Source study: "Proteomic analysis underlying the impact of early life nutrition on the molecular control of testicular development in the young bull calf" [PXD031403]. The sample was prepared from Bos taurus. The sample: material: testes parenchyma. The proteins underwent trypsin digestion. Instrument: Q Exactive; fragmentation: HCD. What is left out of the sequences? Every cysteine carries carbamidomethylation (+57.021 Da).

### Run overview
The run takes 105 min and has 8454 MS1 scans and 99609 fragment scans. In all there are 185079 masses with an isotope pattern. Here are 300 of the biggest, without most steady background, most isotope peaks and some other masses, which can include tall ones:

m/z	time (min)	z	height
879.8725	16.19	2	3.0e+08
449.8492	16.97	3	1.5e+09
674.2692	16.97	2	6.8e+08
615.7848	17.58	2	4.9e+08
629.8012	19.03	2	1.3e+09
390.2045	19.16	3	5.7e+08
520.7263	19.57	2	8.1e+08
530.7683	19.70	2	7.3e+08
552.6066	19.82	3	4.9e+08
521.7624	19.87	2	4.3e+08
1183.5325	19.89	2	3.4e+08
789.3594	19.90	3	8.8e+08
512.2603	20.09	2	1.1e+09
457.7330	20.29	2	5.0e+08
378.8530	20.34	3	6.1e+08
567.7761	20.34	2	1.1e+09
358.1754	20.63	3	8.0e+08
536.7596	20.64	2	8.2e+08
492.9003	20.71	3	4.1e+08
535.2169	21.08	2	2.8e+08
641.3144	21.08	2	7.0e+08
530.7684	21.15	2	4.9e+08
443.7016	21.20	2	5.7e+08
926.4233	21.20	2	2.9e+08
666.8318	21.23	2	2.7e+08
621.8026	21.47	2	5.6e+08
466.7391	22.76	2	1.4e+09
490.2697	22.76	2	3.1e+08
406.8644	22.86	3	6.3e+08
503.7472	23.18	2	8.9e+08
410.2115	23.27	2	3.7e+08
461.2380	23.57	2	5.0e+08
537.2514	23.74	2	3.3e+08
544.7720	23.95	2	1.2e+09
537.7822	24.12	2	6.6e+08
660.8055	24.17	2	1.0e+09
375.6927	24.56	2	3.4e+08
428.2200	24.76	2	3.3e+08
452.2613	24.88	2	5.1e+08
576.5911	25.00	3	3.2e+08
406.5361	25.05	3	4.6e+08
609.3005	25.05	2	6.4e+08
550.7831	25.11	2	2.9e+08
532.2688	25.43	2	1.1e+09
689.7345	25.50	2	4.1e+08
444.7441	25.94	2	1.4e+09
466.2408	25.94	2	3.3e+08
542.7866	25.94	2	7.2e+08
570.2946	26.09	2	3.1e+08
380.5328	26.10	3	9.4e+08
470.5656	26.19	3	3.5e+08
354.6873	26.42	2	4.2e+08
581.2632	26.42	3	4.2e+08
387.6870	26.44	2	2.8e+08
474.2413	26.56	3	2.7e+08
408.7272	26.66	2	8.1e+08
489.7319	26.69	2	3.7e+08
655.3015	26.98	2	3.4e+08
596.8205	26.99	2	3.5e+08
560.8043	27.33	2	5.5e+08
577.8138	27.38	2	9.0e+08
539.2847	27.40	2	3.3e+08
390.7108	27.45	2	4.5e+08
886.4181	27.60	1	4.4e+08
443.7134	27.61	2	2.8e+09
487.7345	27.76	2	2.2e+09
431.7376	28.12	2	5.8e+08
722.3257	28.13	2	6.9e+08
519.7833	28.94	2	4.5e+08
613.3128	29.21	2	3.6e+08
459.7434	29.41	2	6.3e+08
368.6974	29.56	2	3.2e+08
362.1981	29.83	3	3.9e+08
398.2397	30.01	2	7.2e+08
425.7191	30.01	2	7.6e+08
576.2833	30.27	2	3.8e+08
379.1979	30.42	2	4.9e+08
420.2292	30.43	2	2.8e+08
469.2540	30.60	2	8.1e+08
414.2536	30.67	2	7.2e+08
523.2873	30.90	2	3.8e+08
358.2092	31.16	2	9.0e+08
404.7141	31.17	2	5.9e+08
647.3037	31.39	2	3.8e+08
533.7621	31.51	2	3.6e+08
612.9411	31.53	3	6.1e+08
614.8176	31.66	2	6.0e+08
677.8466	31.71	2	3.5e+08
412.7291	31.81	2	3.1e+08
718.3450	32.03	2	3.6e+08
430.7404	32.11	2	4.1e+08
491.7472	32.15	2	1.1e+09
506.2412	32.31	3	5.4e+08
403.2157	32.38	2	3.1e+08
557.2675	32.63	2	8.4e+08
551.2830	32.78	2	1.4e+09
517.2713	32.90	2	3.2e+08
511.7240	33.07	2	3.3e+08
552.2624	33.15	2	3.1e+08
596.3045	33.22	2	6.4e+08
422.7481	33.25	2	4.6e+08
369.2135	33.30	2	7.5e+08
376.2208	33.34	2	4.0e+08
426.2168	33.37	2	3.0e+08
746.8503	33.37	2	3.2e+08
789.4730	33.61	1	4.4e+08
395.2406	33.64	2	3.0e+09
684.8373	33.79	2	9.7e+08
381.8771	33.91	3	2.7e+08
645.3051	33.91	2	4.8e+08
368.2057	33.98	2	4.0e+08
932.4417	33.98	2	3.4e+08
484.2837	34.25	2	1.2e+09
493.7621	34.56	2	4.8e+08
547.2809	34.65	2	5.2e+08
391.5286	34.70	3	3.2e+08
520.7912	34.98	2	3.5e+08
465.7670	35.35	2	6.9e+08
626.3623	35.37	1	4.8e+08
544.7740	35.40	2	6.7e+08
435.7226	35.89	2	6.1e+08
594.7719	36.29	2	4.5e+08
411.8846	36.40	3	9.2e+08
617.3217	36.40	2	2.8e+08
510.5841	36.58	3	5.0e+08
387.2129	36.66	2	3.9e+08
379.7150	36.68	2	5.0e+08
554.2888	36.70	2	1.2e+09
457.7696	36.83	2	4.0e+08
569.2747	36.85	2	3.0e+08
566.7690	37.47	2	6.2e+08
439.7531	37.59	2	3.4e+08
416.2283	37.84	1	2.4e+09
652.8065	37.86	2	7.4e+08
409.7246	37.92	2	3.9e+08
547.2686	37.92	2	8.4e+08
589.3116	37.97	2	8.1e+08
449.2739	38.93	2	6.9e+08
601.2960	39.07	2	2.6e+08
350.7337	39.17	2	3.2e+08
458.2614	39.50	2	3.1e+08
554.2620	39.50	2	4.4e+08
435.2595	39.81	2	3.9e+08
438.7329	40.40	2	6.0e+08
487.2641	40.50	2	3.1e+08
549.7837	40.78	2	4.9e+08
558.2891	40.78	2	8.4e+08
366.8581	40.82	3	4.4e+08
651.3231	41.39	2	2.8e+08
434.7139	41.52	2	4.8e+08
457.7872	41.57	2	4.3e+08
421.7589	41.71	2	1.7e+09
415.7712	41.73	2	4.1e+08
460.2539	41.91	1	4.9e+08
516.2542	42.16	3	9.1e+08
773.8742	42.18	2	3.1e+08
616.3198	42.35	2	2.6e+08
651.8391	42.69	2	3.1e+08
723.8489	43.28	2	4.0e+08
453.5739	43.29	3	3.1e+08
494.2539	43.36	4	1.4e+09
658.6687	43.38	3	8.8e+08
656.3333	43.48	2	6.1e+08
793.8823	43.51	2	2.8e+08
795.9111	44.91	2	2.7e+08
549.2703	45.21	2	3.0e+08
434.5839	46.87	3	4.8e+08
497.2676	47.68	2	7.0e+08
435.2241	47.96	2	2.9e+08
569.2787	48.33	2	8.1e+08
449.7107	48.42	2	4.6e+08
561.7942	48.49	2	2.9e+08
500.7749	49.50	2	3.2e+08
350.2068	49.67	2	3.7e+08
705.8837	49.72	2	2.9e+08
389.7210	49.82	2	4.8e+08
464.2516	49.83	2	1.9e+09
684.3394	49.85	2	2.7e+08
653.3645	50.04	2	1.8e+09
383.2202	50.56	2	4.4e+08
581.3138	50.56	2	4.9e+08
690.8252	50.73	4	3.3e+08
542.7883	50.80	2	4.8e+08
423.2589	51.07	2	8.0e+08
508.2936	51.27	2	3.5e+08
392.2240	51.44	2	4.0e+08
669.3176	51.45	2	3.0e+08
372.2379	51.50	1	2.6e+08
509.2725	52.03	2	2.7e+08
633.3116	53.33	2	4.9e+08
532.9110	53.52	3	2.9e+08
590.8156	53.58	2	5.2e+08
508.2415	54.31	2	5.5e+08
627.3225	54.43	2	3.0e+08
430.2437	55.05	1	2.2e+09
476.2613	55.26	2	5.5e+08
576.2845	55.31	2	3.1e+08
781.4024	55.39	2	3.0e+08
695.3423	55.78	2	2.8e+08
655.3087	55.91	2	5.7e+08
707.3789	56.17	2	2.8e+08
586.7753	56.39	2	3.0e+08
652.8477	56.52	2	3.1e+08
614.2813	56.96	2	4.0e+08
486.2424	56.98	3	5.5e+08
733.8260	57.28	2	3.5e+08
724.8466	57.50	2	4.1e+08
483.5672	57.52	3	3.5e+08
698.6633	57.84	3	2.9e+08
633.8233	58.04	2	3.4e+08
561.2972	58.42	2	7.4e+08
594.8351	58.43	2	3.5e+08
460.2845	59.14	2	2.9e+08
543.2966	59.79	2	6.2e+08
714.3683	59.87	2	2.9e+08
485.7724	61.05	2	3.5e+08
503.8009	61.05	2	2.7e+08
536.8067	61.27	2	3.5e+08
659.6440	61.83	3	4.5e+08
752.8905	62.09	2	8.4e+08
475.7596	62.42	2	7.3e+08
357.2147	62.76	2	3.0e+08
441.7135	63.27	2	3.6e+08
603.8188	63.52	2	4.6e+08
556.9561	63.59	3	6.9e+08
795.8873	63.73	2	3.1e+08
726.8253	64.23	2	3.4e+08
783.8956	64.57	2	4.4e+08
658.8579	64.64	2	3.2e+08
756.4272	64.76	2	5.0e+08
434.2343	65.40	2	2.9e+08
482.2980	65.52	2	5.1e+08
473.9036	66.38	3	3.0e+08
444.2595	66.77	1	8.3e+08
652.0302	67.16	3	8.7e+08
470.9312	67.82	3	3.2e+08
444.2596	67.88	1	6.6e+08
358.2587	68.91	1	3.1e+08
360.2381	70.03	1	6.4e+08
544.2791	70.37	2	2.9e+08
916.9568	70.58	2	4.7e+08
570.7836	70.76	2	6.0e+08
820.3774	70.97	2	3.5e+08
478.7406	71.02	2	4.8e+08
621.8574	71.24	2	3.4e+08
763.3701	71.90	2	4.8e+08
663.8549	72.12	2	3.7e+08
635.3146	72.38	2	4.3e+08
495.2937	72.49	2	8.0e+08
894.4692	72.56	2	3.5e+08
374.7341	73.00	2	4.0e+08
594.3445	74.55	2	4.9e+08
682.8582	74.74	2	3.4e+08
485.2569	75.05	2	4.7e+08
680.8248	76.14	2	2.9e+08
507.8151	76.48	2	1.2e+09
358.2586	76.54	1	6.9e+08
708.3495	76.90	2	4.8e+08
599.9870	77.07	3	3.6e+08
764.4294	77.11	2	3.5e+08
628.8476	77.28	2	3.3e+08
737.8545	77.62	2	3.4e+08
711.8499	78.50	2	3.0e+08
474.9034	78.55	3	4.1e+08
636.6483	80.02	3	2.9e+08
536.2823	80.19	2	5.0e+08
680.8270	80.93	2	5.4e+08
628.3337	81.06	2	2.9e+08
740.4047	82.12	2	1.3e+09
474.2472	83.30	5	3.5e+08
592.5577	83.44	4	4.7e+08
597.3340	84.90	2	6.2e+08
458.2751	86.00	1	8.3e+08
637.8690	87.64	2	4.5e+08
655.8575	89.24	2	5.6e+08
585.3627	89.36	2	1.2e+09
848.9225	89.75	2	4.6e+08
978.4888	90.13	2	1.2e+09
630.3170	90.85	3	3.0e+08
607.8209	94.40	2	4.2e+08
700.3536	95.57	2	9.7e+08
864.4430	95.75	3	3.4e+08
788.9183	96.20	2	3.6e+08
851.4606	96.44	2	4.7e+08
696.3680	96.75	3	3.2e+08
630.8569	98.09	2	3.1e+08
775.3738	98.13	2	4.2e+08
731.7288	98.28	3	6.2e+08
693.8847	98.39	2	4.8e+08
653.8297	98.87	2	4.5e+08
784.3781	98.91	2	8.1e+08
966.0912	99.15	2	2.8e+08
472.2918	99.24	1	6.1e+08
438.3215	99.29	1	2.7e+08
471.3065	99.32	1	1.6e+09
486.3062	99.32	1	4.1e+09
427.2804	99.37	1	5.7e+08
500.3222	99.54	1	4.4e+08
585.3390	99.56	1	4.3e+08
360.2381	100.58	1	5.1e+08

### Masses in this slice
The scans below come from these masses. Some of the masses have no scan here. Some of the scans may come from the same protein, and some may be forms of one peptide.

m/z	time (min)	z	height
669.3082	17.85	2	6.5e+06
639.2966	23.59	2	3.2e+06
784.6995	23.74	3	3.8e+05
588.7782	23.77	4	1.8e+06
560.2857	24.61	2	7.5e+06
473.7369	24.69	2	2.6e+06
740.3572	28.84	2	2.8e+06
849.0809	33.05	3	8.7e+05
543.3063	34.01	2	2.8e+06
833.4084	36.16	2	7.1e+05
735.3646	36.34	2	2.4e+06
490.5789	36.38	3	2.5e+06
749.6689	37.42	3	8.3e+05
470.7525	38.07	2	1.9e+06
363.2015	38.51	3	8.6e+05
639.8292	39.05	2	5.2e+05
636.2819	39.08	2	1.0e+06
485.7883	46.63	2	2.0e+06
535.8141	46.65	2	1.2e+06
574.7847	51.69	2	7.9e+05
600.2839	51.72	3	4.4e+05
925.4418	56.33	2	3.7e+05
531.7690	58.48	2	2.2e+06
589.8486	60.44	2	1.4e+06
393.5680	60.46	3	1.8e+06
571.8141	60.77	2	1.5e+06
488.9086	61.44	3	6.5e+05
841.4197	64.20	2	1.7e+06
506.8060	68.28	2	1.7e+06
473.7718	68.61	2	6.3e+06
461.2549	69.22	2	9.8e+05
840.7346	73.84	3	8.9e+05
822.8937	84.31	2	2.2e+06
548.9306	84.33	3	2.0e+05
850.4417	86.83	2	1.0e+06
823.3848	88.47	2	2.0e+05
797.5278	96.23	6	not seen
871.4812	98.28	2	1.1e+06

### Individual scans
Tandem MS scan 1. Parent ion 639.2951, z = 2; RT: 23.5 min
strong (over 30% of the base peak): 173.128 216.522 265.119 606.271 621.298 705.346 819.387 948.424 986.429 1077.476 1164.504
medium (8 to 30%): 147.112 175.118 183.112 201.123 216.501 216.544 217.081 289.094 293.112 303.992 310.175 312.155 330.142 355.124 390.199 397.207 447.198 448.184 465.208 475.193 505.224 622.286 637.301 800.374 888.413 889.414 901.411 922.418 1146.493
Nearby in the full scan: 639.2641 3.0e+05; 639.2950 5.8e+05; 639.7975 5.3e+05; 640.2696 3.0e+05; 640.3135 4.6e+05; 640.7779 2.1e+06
Ranked matches: {"LSEENVTDNEK": "very high"}
From: E3 SUMO-protein ligase RanBP2 (RANBP2, A0A3Q1LLS4)
Peak annotations:
ion	m/z
y5	606.271
y10	1164.504
y7	819.387
y8	948.424
y9	1077.476
a2	173.128
y6	705.346
b2	201.123
y3	390.199
y4	505.224
y1	147.112
b2-H2O	183.112
internal SE	217.081
b3-H2O	312.155
y10-H2O	1146.493

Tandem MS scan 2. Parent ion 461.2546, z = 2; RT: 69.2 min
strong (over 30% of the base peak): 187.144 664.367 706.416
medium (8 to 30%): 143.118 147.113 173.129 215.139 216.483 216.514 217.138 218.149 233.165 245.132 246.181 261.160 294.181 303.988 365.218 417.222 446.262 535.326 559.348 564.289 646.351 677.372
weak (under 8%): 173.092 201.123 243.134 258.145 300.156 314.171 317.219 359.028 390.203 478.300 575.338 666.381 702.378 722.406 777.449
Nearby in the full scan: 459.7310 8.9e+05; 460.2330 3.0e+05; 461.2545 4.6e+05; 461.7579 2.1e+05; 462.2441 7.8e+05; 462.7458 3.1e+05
Ranked matches: {"SGLEGLFAK": "very high"}
From: E3 SUMO-protein ligase RanBP2 (RANBP2, A0A3Q1LLS4)
Peak annotations:
ion	m/z
y6	664.367
y5	535.326
y1	147.113
y3	365.218
y6-H2O	646.351
y2	218.149
internal GLE	300.156
y2-NH3	201.123
y7	777.449
y4	478.300
b3	258.145
Probable second peptide in the scan: TLFLEAVK, charge 2, m/z 460.78; its peaks: b2 215.139, y2 246.181, y3 317.219, y4 446.262, y5 559.348, y6 706.416

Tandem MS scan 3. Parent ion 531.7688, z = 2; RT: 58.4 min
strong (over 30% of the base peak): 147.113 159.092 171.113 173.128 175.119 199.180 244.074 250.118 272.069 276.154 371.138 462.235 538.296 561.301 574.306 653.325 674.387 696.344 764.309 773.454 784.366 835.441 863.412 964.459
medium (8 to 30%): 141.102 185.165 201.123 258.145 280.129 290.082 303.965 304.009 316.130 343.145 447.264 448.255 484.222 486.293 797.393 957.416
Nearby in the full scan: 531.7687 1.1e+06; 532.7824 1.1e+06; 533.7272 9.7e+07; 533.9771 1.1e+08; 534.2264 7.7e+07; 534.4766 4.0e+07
Ranked matches: {"ECVIVWEK": "very high"}
From: E3 SUMO-protein ligase RanBP2 (RANBP2, A0A3Q1LLS4)
Peak annotations:
ion	m/z
y3	462.235
b2-H2O	272.069
y5	674.387
y4	561.301
y6	773.454
b3-H2O	371.138
y1	147.113
y2	276.154
imm W	159.092
b2	290.082
y2-H2O	258.145
internal WE	316.130
b4-H2O	484.222

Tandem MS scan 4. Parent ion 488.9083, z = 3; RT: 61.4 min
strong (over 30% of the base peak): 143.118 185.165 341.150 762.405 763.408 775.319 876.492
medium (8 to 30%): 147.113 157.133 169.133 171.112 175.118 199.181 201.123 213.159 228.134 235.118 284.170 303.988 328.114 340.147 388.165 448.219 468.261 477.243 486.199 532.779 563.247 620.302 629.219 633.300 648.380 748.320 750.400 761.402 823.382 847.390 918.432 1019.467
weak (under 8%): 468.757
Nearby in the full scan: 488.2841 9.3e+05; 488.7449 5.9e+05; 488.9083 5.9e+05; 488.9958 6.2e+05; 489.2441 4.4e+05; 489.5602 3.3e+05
Ranked matches: {"AVGAFTAVDSFDHK": "very high"}
From: Parvalbumin alpha (PVALB, Q0VCG3)
Peak annotations:
ion	m/z
a2	143.118
y1	147.113
y8	918.432
y7	847.390
y6	748.320
y2	284.170
b2	171.112
y9	1019.467
b3	228.134
y5	633.300

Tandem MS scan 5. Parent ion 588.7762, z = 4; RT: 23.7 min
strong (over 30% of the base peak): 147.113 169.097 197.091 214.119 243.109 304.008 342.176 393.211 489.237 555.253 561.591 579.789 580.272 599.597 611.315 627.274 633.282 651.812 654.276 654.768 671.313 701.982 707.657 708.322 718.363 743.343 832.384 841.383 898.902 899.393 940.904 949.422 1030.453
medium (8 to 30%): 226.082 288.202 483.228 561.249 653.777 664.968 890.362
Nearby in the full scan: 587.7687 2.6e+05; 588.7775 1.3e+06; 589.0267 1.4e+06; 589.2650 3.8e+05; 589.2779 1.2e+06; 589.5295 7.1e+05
Ranked matches: {"VNQLTDTDYHTTSQHPETHK": "high"}
From: Anion exchange protein (SLC4A1, Q9XSW5)
Peak annotations:
ion	m/z
y16(3+)	633.282
y5	611.315
b2	214.119
y16(2+)	949.422
y12(3+)	489.237
internal NQ	243.109
y15(2+)	898.902
b3	342.176
y14-H2O(2+)	832.384
y14(2+)	841.383
b2-NH3	197.091
y16-NH3(2+)	940.904
y15(3+)	599.597
y11(2+)	651.812
y1	147.113

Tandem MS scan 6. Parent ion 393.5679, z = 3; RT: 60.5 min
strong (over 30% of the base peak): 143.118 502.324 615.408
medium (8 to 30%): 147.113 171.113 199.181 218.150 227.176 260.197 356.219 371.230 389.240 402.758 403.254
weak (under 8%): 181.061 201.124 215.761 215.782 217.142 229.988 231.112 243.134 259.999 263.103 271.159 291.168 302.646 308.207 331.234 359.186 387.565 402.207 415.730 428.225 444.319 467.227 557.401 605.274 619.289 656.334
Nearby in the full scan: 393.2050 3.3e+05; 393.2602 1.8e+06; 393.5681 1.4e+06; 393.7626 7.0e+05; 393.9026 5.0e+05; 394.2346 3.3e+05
Ranked matches: {"QDLQHLLIAK": "very high"}
From: Cingulin like 1 (CGNL1, G5E5V6)
Peak annotations:
ion	m/z
y1	147.113
y2	218.150
y7-NH3(2+)	403.254
y4	444.319
b5-NH3	605.274
b5-H2O(2+)	302.646
y2-NH3	201.124
b6-H2O(2+)	359.186
y5	557.401
b4-H2O	467.227
y3	331.234
precursor-H2O(3+)	387.565
b7-H2O(2+)	415.730

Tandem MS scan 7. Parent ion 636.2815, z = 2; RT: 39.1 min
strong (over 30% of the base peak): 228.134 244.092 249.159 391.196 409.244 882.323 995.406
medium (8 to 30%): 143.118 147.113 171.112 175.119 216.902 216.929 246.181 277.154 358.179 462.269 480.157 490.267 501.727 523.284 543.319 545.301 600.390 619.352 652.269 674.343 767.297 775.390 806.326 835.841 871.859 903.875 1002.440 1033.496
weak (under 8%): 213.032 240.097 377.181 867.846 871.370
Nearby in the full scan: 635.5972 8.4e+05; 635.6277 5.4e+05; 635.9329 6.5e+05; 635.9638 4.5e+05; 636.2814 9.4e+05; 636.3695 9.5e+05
Ranked matches: {"LYLDDSETCR": "very high"}
From: E3 SUMO-protein ligase RanBP2 (RANBP2, A0A3Q1LLS4)
Peak annotations:
ion	m/z
a2	249.159
y8	995.406
y7	882.323
b2	277.154
y5	652.269
y6	767.297
y1	175.119

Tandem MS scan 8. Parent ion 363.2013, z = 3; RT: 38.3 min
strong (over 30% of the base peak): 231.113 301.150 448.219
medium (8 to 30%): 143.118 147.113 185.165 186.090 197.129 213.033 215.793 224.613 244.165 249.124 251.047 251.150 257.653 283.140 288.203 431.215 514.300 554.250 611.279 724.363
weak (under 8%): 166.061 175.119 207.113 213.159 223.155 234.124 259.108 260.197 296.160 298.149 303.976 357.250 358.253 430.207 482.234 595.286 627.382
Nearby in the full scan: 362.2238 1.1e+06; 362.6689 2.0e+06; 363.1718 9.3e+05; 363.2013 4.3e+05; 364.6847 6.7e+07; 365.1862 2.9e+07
Ranked matches: {"IIHLEGSYR": "high"}
From: Cingulin like 1 (CGNL1, G5E5V6)
Peak annotations:
ion	m/z
y6	724.363
y7(2+)	431.215
y5	611.279
y4	482.234
y1	175.119

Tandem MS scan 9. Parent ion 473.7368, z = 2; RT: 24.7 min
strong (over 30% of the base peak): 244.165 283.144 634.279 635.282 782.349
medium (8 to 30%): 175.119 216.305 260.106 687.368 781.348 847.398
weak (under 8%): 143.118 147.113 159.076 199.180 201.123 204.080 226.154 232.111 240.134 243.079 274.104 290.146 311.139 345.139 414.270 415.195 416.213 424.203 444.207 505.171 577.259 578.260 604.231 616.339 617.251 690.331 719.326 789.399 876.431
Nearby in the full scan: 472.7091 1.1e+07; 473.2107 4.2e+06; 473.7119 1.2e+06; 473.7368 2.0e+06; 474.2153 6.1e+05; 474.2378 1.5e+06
Ranked matches: {"VCASDAVPK": "very high"}
From: Translation machinery-associated protein 16 (TMA16, Q3T071)
Peak annotations:
ion	m/z
b8-H2O	782.349
y2	244.165
y7	687.368
y8	847.398
b2	260.106
y1	147.113
y8(2+)	424.203
internal ASDA	345.139
a2	232.111
y2-H2O	226.154
internal ASD	274.104
y8-H2O(2+)	415.195
y4	414.270

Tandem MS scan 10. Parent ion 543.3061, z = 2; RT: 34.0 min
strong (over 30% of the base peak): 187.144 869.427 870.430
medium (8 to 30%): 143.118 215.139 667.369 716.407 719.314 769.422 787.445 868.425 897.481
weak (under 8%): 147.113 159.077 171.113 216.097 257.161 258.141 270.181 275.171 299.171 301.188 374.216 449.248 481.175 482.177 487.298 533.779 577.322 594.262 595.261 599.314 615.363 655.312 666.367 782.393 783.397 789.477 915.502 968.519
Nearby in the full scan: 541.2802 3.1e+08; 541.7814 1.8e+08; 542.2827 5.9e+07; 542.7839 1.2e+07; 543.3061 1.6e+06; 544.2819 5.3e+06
Ranked matches: {"GLQATQLAQR": "very high"}
From: Thiosulfate sulfurtransferase like domain containing 1 (TSTD1, F1MW03)
Peak annotations:
ion	m/z
y7	787.445
a2	143.118
y8-H2O	897.481
y7-H2O	769.422
y6	716.407
y8-H2O(2+)	449.248
b6	599.314
y3	374.216
y4	487.298
b2	171.113
y8	915.502
y5	615.363
b3	299.171

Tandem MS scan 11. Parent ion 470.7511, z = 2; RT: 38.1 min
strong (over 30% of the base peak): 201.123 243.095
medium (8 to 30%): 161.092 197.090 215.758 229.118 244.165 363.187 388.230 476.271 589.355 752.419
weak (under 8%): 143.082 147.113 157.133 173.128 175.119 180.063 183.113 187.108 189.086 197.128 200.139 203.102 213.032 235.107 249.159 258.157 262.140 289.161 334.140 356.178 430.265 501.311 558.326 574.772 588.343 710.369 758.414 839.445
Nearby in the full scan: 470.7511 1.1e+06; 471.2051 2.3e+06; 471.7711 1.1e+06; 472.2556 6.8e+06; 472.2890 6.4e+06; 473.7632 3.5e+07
Ranked matches: {"TSYILTDK": "very high"}
From: alpha-mannosidase (MAN2C1, F1MWT0)
Peak annotations:
ion	m/z
y6	752.419
y4	476.271
y5	589.355
a2	161.092
y3	363.187
y7	839.445
b2	189.086
y1	147.113
b3-H2O	334.140
y2	262.140

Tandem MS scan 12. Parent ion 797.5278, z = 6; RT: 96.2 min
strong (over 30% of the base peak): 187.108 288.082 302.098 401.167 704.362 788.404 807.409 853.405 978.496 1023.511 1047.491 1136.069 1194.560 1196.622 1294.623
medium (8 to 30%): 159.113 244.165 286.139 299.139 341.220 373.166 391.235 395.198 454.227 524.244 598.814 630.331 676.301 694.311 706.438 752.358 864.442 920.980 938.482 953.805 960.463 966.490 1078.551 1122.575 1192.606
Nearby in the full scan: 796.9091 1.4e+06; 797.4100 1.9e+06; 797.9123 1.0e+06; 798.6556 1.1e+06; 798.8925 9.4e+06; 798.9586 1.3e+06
Ranked matches: none found
Seems to contain ions of: SVLGDVGITEVFSDR, charge 2, m/z 797.41; its peaks: b2 187.108, y4 524.244, y6 752.358, y7 853.405, y8 966.490, y9 1023.511, y10 1122.575, y12 1294.623

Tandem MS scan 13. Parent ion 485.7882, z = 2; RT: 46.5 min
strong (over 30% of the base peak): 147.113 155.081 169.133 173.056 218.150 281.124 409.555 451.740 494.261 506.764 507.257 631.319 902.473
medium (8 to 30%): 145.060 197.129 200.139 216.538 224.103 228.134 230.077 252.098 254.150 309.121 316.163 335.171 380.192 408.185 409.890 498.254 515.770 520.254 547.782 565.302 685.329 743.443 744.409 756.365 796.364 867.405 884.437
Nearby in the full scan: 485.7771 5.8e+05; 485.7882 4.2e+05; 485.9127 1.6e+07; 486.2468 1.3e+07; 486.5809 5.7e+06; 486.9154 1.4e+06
Ranked matches: {"VQDLVLAGR": "low"}
From: Protein FAM234A (FAM234A, Q2HJE5), if the peptide is right
Peak annotations:
ion	m/z
y7	743.443
b2	228.134
a2	200.139
Probable second peptide in the scan: GDGPVQGTIHFEAK, charge 3, m/z 485.91; its peaks: y1 147.113, b2 173.056, y2 218.150, b3 230.077, y4 494.261, y5 631.319, y6 744.409, y8 902.473

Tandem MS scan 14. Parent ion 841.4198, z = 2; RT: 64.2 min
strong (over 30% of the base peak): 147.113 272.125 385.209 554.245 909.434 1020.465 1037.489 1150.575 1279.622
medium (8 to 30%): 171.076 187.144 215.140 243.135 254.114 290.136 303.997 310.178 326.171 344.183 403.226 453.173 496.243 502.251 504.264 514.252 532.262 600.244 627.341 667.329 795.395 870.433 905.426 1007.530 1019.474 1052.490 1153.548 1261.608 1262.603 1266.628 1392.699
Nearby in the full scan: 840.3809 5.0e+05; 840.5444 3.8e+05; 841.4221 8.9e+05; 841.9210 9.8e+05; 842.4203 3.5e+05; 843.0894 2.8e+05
Ranked matches: {"TSTLELQNQLDEYK": "very high"}
From: Cingulin like 1 (CGNL1, G5E5V6)
Peak annotations:
ion	m/z
y9	1150.575
y10	1279.622
y7	909.434
b3-H2O	272.125
y8	1037.489
y8-NH3	1020.465
y4	554.245
b4-H2O	385.209
y1	147.113
b5-H2O	514.252
y2	310.178
internal TL	215.140
internal TL-CO	187.144
b3	290.136
y11	1392.699
b5	532.262
internal LE	243.135
y5	667.329
y10-NH3	1262.603
a5	504.264
b4	403.226
internal TLE	344.183
y8-H2O	1019.474
y6	795.395
b8-NH3	870.433
y10-H2O	1261.608
internal TLE-H2O	326.171
b6-H2O	627.341
b2-H2O	171.076

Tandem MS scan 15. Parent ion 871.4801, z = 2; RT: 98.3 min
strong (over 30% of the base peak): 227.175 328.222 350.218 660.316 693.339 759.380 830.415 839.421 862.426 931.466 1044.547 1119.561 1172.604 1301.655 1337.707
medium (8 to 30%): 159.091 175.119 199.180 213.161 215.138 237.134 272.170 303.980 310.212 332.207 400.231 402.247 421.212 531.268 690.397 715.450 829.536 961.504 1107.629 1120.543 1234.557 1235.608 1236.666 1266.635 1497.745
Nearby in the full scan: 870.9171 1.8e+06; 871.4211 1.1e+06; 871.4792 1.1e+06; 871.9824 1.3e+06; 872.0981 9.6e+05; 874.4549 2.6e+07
Ranked matches: {"LLTLEQLTAVEMGAPR": "very high"}
From: U8 snoRNA-decapping enzyme (NUDT16, A1A4Q9)
Peak annotations:
ion	m/z
y9	931.466
y10	1044.547
y11	1172.604
y12	1301.655
y8	830.415
y6	660.316
b3	328.222
y7	759.380
b2	227.175
b3-H2O	310.212
y2	272.170
a2	199.180
y5	531.268
y1	175.119
y4	400.231
internal LT	215.138

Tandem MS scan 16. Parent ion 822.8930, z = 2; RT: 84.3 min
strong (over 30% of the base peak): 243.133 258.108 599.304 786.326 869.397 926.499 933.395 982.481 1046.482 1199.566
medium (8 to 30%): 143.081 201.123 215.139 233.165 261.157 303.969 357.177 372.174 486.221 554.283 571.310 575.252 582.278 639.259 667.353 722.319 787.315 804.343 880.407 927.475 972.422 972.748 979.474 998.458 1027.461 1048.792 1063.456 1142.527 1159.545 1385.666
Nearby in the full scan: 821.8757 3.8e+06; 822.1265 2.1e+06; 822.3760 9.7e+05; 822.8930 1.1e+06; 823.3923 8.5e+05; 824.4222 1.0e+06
Ranked matches: {"LEENLIFFCQM[+15.9949]GK": "very high"}
From: Thiosulfate sulfurtransferase like domain containing 1 (TSTD1, F1MW03)
Peak annotations:
ion	m/z
y7	933.395
y8	1046.482
y7-CH4SO	869.397
y6	786.326
b2	243.133
b5	599.304
y8-CH4SO	982.481
y5	639.259
b4	486.221
internal IF-CO	233.165
a2	215.139
internal ENL	357.177
a5	571.310
b5-NH3	582.278
internal IF	261.157
y9-NH3	1142.527
b3	372.174

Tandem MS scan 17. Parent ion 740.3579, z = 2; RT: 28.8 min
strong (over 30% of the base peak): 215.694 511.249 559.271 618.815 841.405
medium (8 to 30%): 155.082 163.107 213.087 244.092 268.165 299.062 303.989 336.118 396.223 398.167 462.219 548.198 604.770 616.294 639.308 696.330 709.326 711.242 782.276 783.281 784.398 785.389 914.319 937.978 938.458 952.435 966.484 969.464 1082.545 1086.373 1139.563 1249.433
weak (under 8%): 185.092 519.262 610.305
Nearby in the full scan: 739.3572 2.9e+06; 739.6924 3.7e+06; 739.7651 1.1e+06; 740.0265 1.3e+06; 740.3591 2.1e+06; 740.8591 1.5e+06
Ranked matches: {"AGDPGLQGPAGP[+15.9949]P[+15.9949]GEK": "very low"}
From: Collagen alpha-1(II) chain (COL2A1, P02459), if the peptide is right
Peak annotations:
ion	m/z
y13(2+)	618.815
y9	841.405
b6	511.249
y5	559.271
b7	639.308
y10-NH3	952.435
y10	969.464
y6	616.294
internal PGLQ	396.223
internal PGL	268.165
internal PG	155.082
internal DP	213.087
b5	398.167
b8	696.330
b3	244.092
y11	1082.545
y12	1139.563
y13-NH3(2+)	610.305
internal DP-CO	185.092

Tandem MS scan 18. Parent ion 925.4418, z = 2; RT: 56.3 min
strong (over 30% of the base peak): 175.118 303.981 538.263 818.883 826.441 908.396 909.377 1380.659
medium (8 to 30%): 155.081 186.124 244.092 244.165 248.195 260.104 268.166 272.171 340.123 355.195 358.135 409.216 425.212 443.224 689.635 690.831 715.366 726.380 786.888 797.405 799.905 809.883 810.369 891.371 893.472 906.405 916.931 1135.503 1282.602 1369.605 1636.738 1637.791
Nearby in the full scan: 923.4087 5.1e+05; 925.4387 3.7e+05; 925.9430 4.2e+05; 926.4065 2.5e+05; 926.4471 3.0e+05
Ranked matches: {"NVPGISFTENM[+15.9949]GTNQPK": "high"}
From: E3 SUMO-protein ligase RanBP2 (RANBP2, A0A3Q1LLS4)
Peak annotations:
ion	m/z
y15(2+)	818.883
y15-CH4SO(2+)	786.888
a2	186.124
y12	1369.605
internal PGI	268.166
y15-H2O(2+)	809.883
y10	1135.503
y15-NH3(2+)	810.369
y2	244.165
precursor-NH3(2+)	916.931
y3-NH3	355.195
y15	1636.738
b7	715.366

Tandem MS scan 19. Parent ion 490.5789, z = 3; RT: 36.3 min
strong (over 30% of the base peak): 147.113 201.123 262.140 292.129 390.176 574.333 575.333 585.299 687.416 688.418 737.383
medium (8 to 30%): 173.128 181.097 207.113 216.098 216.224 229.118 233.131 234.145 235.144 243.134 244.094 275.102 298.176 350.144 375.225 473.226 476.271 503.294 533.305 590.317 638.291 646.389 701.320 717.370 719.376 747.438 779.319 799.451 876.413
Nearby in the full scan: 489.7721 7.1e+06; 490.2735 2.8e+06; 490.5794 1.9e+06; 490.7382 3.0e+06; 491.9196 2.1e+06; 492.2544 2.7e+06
Ranked matches: {"ADLEVLQSQHDSK": "high"}
From: Cingulin like 1 (CGNL1, G5E5V6)
Peak annotations:
ion	m/z
y1	147.113
y2	234.145
y6	701.320

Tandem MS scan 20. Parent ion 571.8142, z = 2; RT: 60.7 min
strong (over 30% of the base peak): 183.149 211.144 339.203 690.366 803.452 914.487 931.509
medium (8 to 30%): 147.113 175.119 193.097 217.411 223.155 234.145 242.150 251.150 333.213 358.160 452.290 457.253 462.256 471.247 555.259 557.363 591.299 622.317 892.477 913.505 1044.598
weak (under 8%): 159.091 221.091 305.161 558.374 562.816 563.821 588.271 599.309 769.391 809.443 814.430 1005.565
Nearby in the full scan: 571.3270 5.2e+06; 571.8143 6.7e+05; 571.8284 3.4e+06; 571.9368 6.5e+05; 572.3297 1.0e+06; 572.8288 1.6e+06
Ranked matches: {"HLEELFQVK": "high"}
From: Cingulin like 1 (CGNL1, G5E5V6)
Peak annotations:
ion	m/z
y1	147.113
b2	251.150
a2	223.155
b5	622.317
y7	892.477
y8	1005.565
b6	769.391

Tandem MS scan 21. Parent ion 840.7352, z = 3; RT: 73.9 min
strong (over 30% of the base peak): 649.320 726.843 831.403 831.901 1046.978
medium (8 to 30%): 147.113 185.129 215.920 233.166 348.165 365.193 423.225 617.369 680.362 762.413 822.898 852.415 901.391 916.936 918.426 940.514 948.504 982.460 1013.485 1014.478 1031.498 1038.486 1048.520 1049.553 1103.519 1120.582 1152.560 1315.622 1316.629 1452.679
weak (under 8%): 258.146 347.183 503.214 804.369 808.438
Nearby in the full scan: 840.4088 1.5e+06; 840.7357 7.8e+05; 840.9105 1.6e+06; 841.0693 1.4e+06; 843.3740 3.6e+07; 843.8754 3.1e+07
Ranked matches: {"VSQLEMELEEERNNSDLLSER": "high"}
From: Cingulin like 1 (CGNL1, G5E5V6)
Peak annotations:
ion	m/z
y17(2+)	1046.978
y18(2+)	1103.519
y16(2+)	982.460
y11-NH3 isotope	1316.629
y11-NH3	1315.622
y14(2+)	852.415
y15(2+)	916.936
Probable second peptide in the scan: QVHYNEFIPEFEK, charge 2, m/z 840.41; its peaks: y1 147.113, b3 365.193, y3 423.225, y5 649.320, b8 1031.498, y9 1152.560, y11 1452.679

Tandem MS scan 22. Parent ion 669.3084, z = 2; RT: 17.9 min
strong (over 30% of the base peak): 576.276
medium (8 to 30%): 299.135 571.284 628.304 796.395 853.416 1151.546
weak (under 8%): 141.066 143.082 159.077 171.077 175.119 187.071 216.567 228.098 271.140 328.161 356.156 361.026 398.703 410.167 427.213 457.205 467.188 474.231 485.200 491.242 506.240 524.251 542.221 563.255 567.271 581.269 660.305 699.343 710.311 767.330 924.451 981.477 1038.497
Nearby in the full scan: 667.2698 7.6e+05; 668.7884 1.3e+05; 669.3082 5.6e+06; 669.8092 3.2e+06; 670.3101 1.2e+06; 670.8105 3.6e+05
Ranked matches: {"GEP[+15.9949]GGAGPAGPP[+15.9949]GER": "moderate"}
From: Collagen alpha-1(II) chain (COL2A1, P02459), if the peptide is right
Peak annotations:
ion	m/z
y13(2+)	576.276
y9	853.416
y8	796.395
y6	628.304
y5	571.284
y13	1151.546
internal P[+15.9949]GGA	299.135
internal P[+15.9949]GGAG	356.156
y10	924.451
y11	981.477
b6	485.200
internal P[+15.9949]GG	228.098
y13-H2O(2+)	567.271
b2	187.071
y12	1038.497
a2	159.077
b7	542.221
internal P[+15.9949]G	171.077
precursor-H2O(2+)	660.305
y1	175.119
y7	699.343
y4	474.231
y9(2+)	427.213
y8(2+)	398.703
y11(2+)	491.242
b6-H2O	467.188
b10	767.330
y4-NH3	457.205
internal P[+15.9949]G-CO	143.082
b9	710.311

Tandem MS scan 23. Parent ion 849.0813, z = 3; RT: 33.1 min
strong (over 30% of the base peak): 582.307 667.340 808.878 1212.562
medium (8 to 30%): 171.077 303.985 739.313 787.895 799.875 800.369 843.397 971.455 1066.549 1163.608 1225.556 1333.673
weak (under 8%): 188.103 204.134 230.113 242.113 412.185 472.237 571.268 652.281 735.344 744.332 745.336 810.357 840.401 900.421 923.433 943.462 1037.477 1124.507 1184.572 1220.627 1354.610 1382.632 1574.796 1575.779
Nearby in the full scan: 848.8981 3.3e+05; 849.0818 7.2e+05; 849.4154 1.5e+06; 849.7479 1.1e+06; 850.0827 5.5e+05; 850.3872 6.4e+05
Ranked matches: {"GDRGETGAVGAP[+15.9949]GAP[+15.9949]GPP[+15.9949]GSP[+15.9949]GPAGPIGK": "very low"}
From: Collagen alpha-1(II) chain (COL2A1, P02459), if the peptide is right
Peak annotations:
ion	m/z
y15(2+)	667.340
y13(2+)	582.307
b14	1212.562
b11	971.455
y15	1333.673
y18(2+)	787.895
b9	843.397
y13	1163.608
y12	1066.549
internal P[+15.9949]G	171.077
a14	1184.572
internal GAP[+15.9949]	242.113
b16	1382.632
b13-NH3	1124.507
b10	900.421
a11	943.462
y14	1220.627
b13(2+)	571.268
internal TGA	230.113
y18	1574.796
b8	744.332
y2	204.134
internal P[+15.9949]GAP[+15.9949]G	412.185

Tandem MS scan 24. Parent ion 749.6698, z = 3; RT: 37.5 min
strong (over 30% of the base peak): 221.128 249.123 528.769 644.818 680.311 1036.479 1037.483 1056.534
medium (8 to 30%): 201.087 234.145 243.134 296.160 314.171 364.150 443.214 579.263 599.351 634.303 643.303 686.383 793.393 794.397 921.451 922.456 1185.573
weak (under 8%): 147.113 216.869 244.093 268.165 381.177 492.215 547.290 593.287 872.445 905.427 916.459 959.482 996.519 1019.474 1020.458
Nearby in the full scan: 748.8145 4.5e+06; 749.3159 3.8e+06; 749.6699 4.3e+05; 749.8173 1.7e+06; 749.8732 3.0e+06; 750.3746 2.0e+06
Ranked matches: {"GEP[+15.9949]GDDGPSGPDGPP[+15.9949]GPQGLAGQR": "very low"}
From: Collagen alpha-1(II) chain (COL2A1, P02459), if the peptide is right
Peak annotations:
ion	m/z
y17-H2O(2+)	793.393
y11(2+)	547.290
y10	996.519

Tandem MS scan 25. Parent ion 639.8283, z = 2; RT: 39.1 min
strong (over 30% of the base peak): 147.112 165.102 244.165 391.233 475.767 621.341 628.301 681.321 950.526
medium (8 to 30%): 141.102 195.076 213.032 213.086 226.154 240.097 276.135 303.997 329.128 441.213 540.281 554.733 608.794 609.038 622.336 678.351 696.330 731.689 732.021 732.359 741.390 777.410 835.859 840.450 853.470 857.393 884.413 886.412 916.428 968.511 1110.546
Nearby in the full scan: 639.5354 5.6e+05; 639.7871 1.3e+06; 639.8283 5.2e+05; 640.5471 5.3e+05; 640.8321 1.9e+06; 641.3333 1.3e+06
Ranked matches: {"APCPPGASPSLPK": "high"}
From: Immunoglobulin superfamily DCC subclass member 4 (IGDCC4, F1MGX7)
Peak annotations:
ion	m/z
y10	950.526
y2	244.165
y10(2+)	475.767
y1	147.112
b3	329.128
y9	853.470
y11	1110.546
y2-H2O	226.154
a2	141.102

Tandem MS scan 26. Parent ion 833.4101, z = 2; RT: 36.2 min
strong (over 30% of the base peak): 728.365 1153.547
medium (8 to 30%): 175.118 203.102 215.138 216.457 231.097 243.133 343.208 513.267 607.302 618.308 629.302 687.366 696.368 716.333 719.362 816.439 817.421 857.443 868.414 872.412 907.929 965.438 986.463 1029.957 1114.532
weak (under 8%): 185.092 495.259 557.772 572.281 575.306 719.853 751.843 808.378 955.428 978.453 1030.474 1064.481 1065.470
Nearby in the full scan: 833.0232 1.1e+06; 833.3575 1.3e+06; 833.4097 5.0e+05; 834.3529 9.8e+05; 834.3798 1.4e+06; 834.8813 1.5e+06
Ranked matches: {"PSLSQPTSPPSEDPAR": "high"}
From: Cingulin like 1 (CGNL1, G5E5V6)
Peak annotations:
ion	m/z
y11	1153.547
y8	868.414
y3	343.208
b5	513.267
y1	175.118
b5-H2O	495.259
b2	185.092

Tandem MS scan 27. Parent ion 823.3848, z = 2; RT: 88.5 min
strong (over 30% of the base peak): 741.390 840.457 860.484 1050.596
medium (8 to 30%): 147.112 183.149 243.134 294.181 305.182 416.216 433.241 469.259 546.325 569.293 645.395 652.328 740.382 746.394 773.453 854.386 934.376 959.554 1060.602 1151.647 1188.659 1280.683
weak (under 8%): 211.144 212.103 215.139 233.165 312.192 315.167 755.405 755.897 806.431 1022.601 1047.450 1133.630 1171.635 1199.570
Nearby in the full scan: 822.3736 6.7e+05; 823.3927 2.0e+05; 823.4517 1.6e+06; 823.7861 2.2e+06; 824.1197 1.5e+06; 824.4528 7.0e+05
Ranked matches: {"LEENLIFFCQ[+0.9840]M[+15.9949]GK": "low"}
From: Thiosulfate sulfurtransferase like domain containing 1 (TSTD1, F1MW03), if the peptide is right
Peak annotations:
ion	m/z
y7	934.376
y1	147.112
y4-CH4SO	416.216
b2	243.134
y8	1047.450
a2	215.139

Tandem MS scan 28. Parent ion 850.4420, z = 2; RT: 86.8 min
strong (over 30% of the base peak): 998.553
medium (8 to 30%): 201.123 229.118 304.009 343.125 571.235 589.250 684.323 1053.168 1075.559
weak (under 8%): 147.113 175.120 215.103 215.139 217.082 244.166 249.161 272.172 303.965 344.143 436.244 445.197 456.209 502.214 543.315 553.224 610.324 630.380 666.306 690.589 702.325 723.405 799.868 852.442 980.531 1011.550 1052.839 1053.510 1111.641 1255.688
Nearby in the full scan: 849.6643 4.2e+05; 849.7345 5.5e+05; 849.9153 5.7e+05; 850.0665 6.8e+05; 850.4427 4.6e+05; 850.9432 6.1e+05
Ranked matches: {"DIDTGSIPGVDQLIEK": "very high"}
From: Cingulin like 1 (CGNL1, G5E5V6)
Peak annotations:
ion	m/z
y9	998.553
b6-H2O	571.235
a2	201.123
b2	229.118
b6	589.250
b7-H2O	684.323
y12	1255.688
b4	445.197
internal DT	217.082
y1	147.113
internal PGVDQL	610.324
internal VD	215.103
y10	1111.641
b3	344.143
b7	702.325
b5	502.214
y5	630.380
y9-H2O	980.531

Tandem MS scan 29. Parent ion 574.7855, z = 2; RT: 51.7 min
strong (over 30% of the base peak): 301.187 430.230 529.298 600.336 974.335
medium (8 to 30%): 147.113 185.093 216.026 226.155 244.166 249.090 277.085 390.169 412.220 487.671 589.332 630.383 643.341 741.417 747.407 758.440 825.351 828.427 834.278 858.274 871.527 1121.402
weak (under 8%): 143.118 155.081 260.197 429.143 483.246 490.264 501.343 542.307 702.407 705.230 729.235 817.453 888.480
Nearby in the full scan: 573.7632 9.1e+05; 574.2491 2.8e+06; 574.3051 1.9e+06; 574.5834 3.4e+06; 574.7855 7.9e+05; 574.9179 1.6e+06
Ranked matches: {"EMADIVEVSR": "high"}
From: Cingulin like 1 (CGNL1, G5E5V6)
Peak annotations:
ion	m/z
y5	589.332
y8	888.480
y7	817.453
y4	490.264
y6	702.407
b4-H2O	429.143
Probable second peptide in the scan: M[+15.9949]ELQEIQLK, charge 2, m/z 574.31; its peaks: y1 147.113, y2 260.197, b2 277.085, b3 390.169, y4 501.343, y5 630.383, y6 758.440, y7 871.527

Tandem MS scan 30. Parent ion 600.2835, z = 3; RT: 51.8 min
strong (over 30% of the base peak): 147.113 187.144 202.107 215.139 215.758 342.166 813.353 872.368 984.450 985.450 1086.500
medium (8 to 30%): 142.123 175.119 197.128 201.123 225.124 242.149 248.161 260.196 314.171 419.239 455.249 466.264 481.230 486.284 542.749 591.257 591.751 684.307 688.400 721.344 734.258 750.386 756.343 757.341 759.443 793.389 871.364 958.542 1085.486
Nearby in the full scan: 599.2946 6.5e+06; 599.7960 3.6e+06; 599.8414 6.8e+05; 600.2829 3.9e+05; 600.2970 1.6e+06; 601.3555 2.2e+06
Ranked matches: {"ELDPEDGHLSLDETTK": "high"}
From: Bromodomain-containing protein 9 (BRD9, A0AAA9T8L9)
Peak annotations:
ion	m/z
a2	215.139
y1	147.113
y13(2+)	721.344
y13(3+)	481.230
y2	248.161
b2-H2O	225.124
y7	793.389

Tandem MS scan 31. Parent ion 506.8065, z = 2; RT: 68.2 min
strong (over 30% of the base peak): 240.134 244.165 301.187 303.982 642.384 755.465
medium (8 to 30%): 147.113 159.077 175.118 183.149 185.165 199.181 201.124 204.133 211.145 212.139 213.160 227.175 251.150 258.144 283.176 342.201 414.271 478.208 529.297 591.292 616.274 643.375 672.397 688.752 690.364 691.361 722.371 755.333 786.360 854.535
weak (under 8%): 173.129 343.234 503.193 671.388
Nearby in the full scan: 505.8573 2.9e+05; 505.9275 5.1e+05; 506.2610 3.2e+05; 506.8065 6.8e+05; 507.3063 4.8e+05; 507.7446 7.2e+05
Ranked matches: {"GTVLLDLPGK": "very high"}
From: Anion exchange protein (SLC4A1, Q9XSW5)
Peak annotations:
ion	m/z
y3	301.187
y6	642.384
b3-H2O	240.134
y7	755.465
y4	414.271
internal TV	201.124
y5	529.297
y1	147.113
b3	258.144
internal VL-CO	185.165
internal LL	227.175
internal LL-CO	199.181
internal LP-CO	183.149
internal LP	211.145
y2	204.133
internal VL	213.160
b2	159.077
y3-H2O	283.176
internal LLD	342.201
y8	854.535
internal TV-CO	173.129

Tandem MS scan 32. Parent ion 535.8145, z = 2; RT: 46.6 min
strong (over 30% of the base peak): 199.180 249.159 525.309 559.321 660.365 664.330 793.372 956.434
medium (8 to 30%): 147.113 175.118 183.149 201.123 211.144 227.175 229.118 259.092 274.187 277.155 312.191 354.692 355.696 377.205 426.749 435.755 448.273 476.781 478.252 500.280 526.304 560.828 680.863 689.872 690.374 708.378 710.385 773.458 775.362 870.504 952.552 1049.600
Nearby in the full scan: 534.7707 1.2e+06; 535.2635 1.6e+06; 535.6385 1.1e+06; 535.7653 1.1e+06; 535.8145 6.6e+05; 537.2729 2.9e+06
Ranked matches: {"LSPLTPSTVR": "very high"}
From: Immunoglobulin superfamily DCC subclass member 4 (IGDCC4, F1MGX7)
Peak annotations:
ion	m/z
y5	559.321
y6	660.365
y8(2+)	435.755
b2	201.123
y8-H2O(2+)	426.749
y2	274.187
y8	870.504
y7	773.458
y1	175.118
internal PLT	312.191

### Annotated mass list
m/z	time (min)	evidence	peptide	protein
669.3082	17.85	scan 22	GEP[+15.9949]GGAGPAGPP[+15.9949]GER (uncertain)	COL2A1, if the peptide is right
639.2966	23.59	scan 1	LSEENVTDNEK	RANBP2
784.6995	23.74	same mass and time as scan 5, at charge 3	VNQLTDTDYHTTSQHPETHK	SLC4A1
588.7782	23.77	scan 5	VNQLTDTDYHTTSQHPETHK	SLC4A1
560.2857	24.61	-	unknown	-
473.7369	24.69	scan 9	VCASDAVPK	TMA16
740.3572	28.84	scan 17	AGDPGLQGPAGP[+15.9949]P[+15.9949]GEK (only a guess)	COL2A1, if the peptide is right
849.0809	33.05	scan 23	GDRGETGAVGAP[+15.9949]GAP[+15.9949]GPP[+15.9949]GSP[+15.9949]GPAGPIGK (only a guess)	COL2A1, if the peptide is right
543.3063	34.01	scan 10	GLQATQLAQR	TSTD1
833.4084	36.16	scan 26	PSLSQPTSPPSEDPAR	CGNL1
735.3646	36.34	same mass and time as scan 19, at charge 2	ADLEVLQSQHDSK	CGNL1
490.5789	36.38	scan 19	ADLEVLQSQHDSK	CGNL1
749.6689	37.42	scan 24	GEP[+15.9949]GDDGPSGPDGPP[+15.9949]GPQGLAGQR (only a guess)	COL2A1, if the peptide is right
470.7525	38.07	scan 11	TSYILTDK	MAN2C1
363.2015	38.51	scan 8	IIHLEGSYR	CGNL1
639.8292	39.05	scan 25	APCPPGASPSLPK	IGDCC4
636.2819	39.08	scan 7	LYLDDSETCR	RANBP2
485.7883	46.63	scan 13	VQDLVLAGR (only a guess)	FAM234A, if the peptide is right
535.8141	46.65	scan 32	LSPLTPSTVR	IGDCC4
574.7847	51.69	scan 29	EMADIVEVSR	CGNL1
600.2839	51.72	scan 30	ELDPEDGHLSLDETTK	BRD9
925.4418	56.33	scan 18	NVPGISFTENM[+15.9949]GTNQPK	RANBP2
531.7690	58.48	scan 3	ECVIVWEK	RANBP2
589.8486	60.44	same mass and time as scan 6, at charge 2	QDLQHLLIAK	CGNL1
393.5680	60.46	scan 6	QDLQHLLIAK	CGNL1
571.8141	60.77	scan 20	HLEELFQVK	CGNL1
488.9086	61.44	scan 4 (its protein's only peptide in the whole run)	AVGAFTAVDSFDHK	PVALB (rests on one peptide)
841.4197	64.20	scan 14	TSTLELQNQLDEYK	CGNL1
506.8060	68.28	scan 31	GTVLLDLPGK	SLC4A1
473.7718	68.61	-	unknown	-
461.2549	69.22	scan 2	SGLEGLFAK	RANBP2
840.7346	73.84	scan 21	VSQLEMELEEERNNSDLLSER	CGNL1
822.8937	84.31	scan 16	LEENLIFFCQM[+15.9949]GK	TSTD1
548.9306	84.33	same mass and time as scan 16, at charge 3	LEENLIFFCQM[+15.9949]GK	TSTD1
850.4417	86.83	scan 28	DIDTGSIPGVDQLIEK	CGNL1
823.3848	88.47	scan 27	LEENLIFFCQ[+0.9840]M[+15.9949]GK (only a guess)	TSTD1, if the peptide is right
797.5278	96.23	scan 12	unknown	-
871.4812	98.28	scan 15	LLTLEQLTAVEMGAPR	NUDT16

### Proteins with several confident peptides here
- Scans 1, 2, 3, 7 and 18: 5 peptides of E3 SUMO-protein ligase RanBP2 (RANBP2, A0A3Q1LLS4). These scans cover residues 1183-1199, 1667-1675 and 2586-2614 of its 3117 residues.
- Scans 5 and 31: 2 peptides of Anion exchange protein (SLC4A1, Q9XSW5). These scans cover residues 47-66 and 127-136 of its 930 residues.
- Scans 6, 8, 14, 19, 20, 21, 26, 28 and 29: 9 peptides of Cingulin like 1 (CGNL1, G5E5V6). These scans cover residues 195-210, 344-359, 640-652, 673-681, 728-737, 947-970, 1061-1081 and 1124-1132 of its 1293 residues.
- Scans 10 and 16: 2 peptides of Thiosulfate sulfurtransferase like domain containing 1 (TSTD1, F1MW03). These scans cover residues 92-104 and 106-115 of its 141 residues. Scan 27 may belong here too.
- Scans 25 and 32: 2 peptides of Immunoglobulin superfamily DCC subclass member 4 (IGDCC4, F1MGX7). These scans cover residues 857-866 and 1232-1244 of its 1252 residues.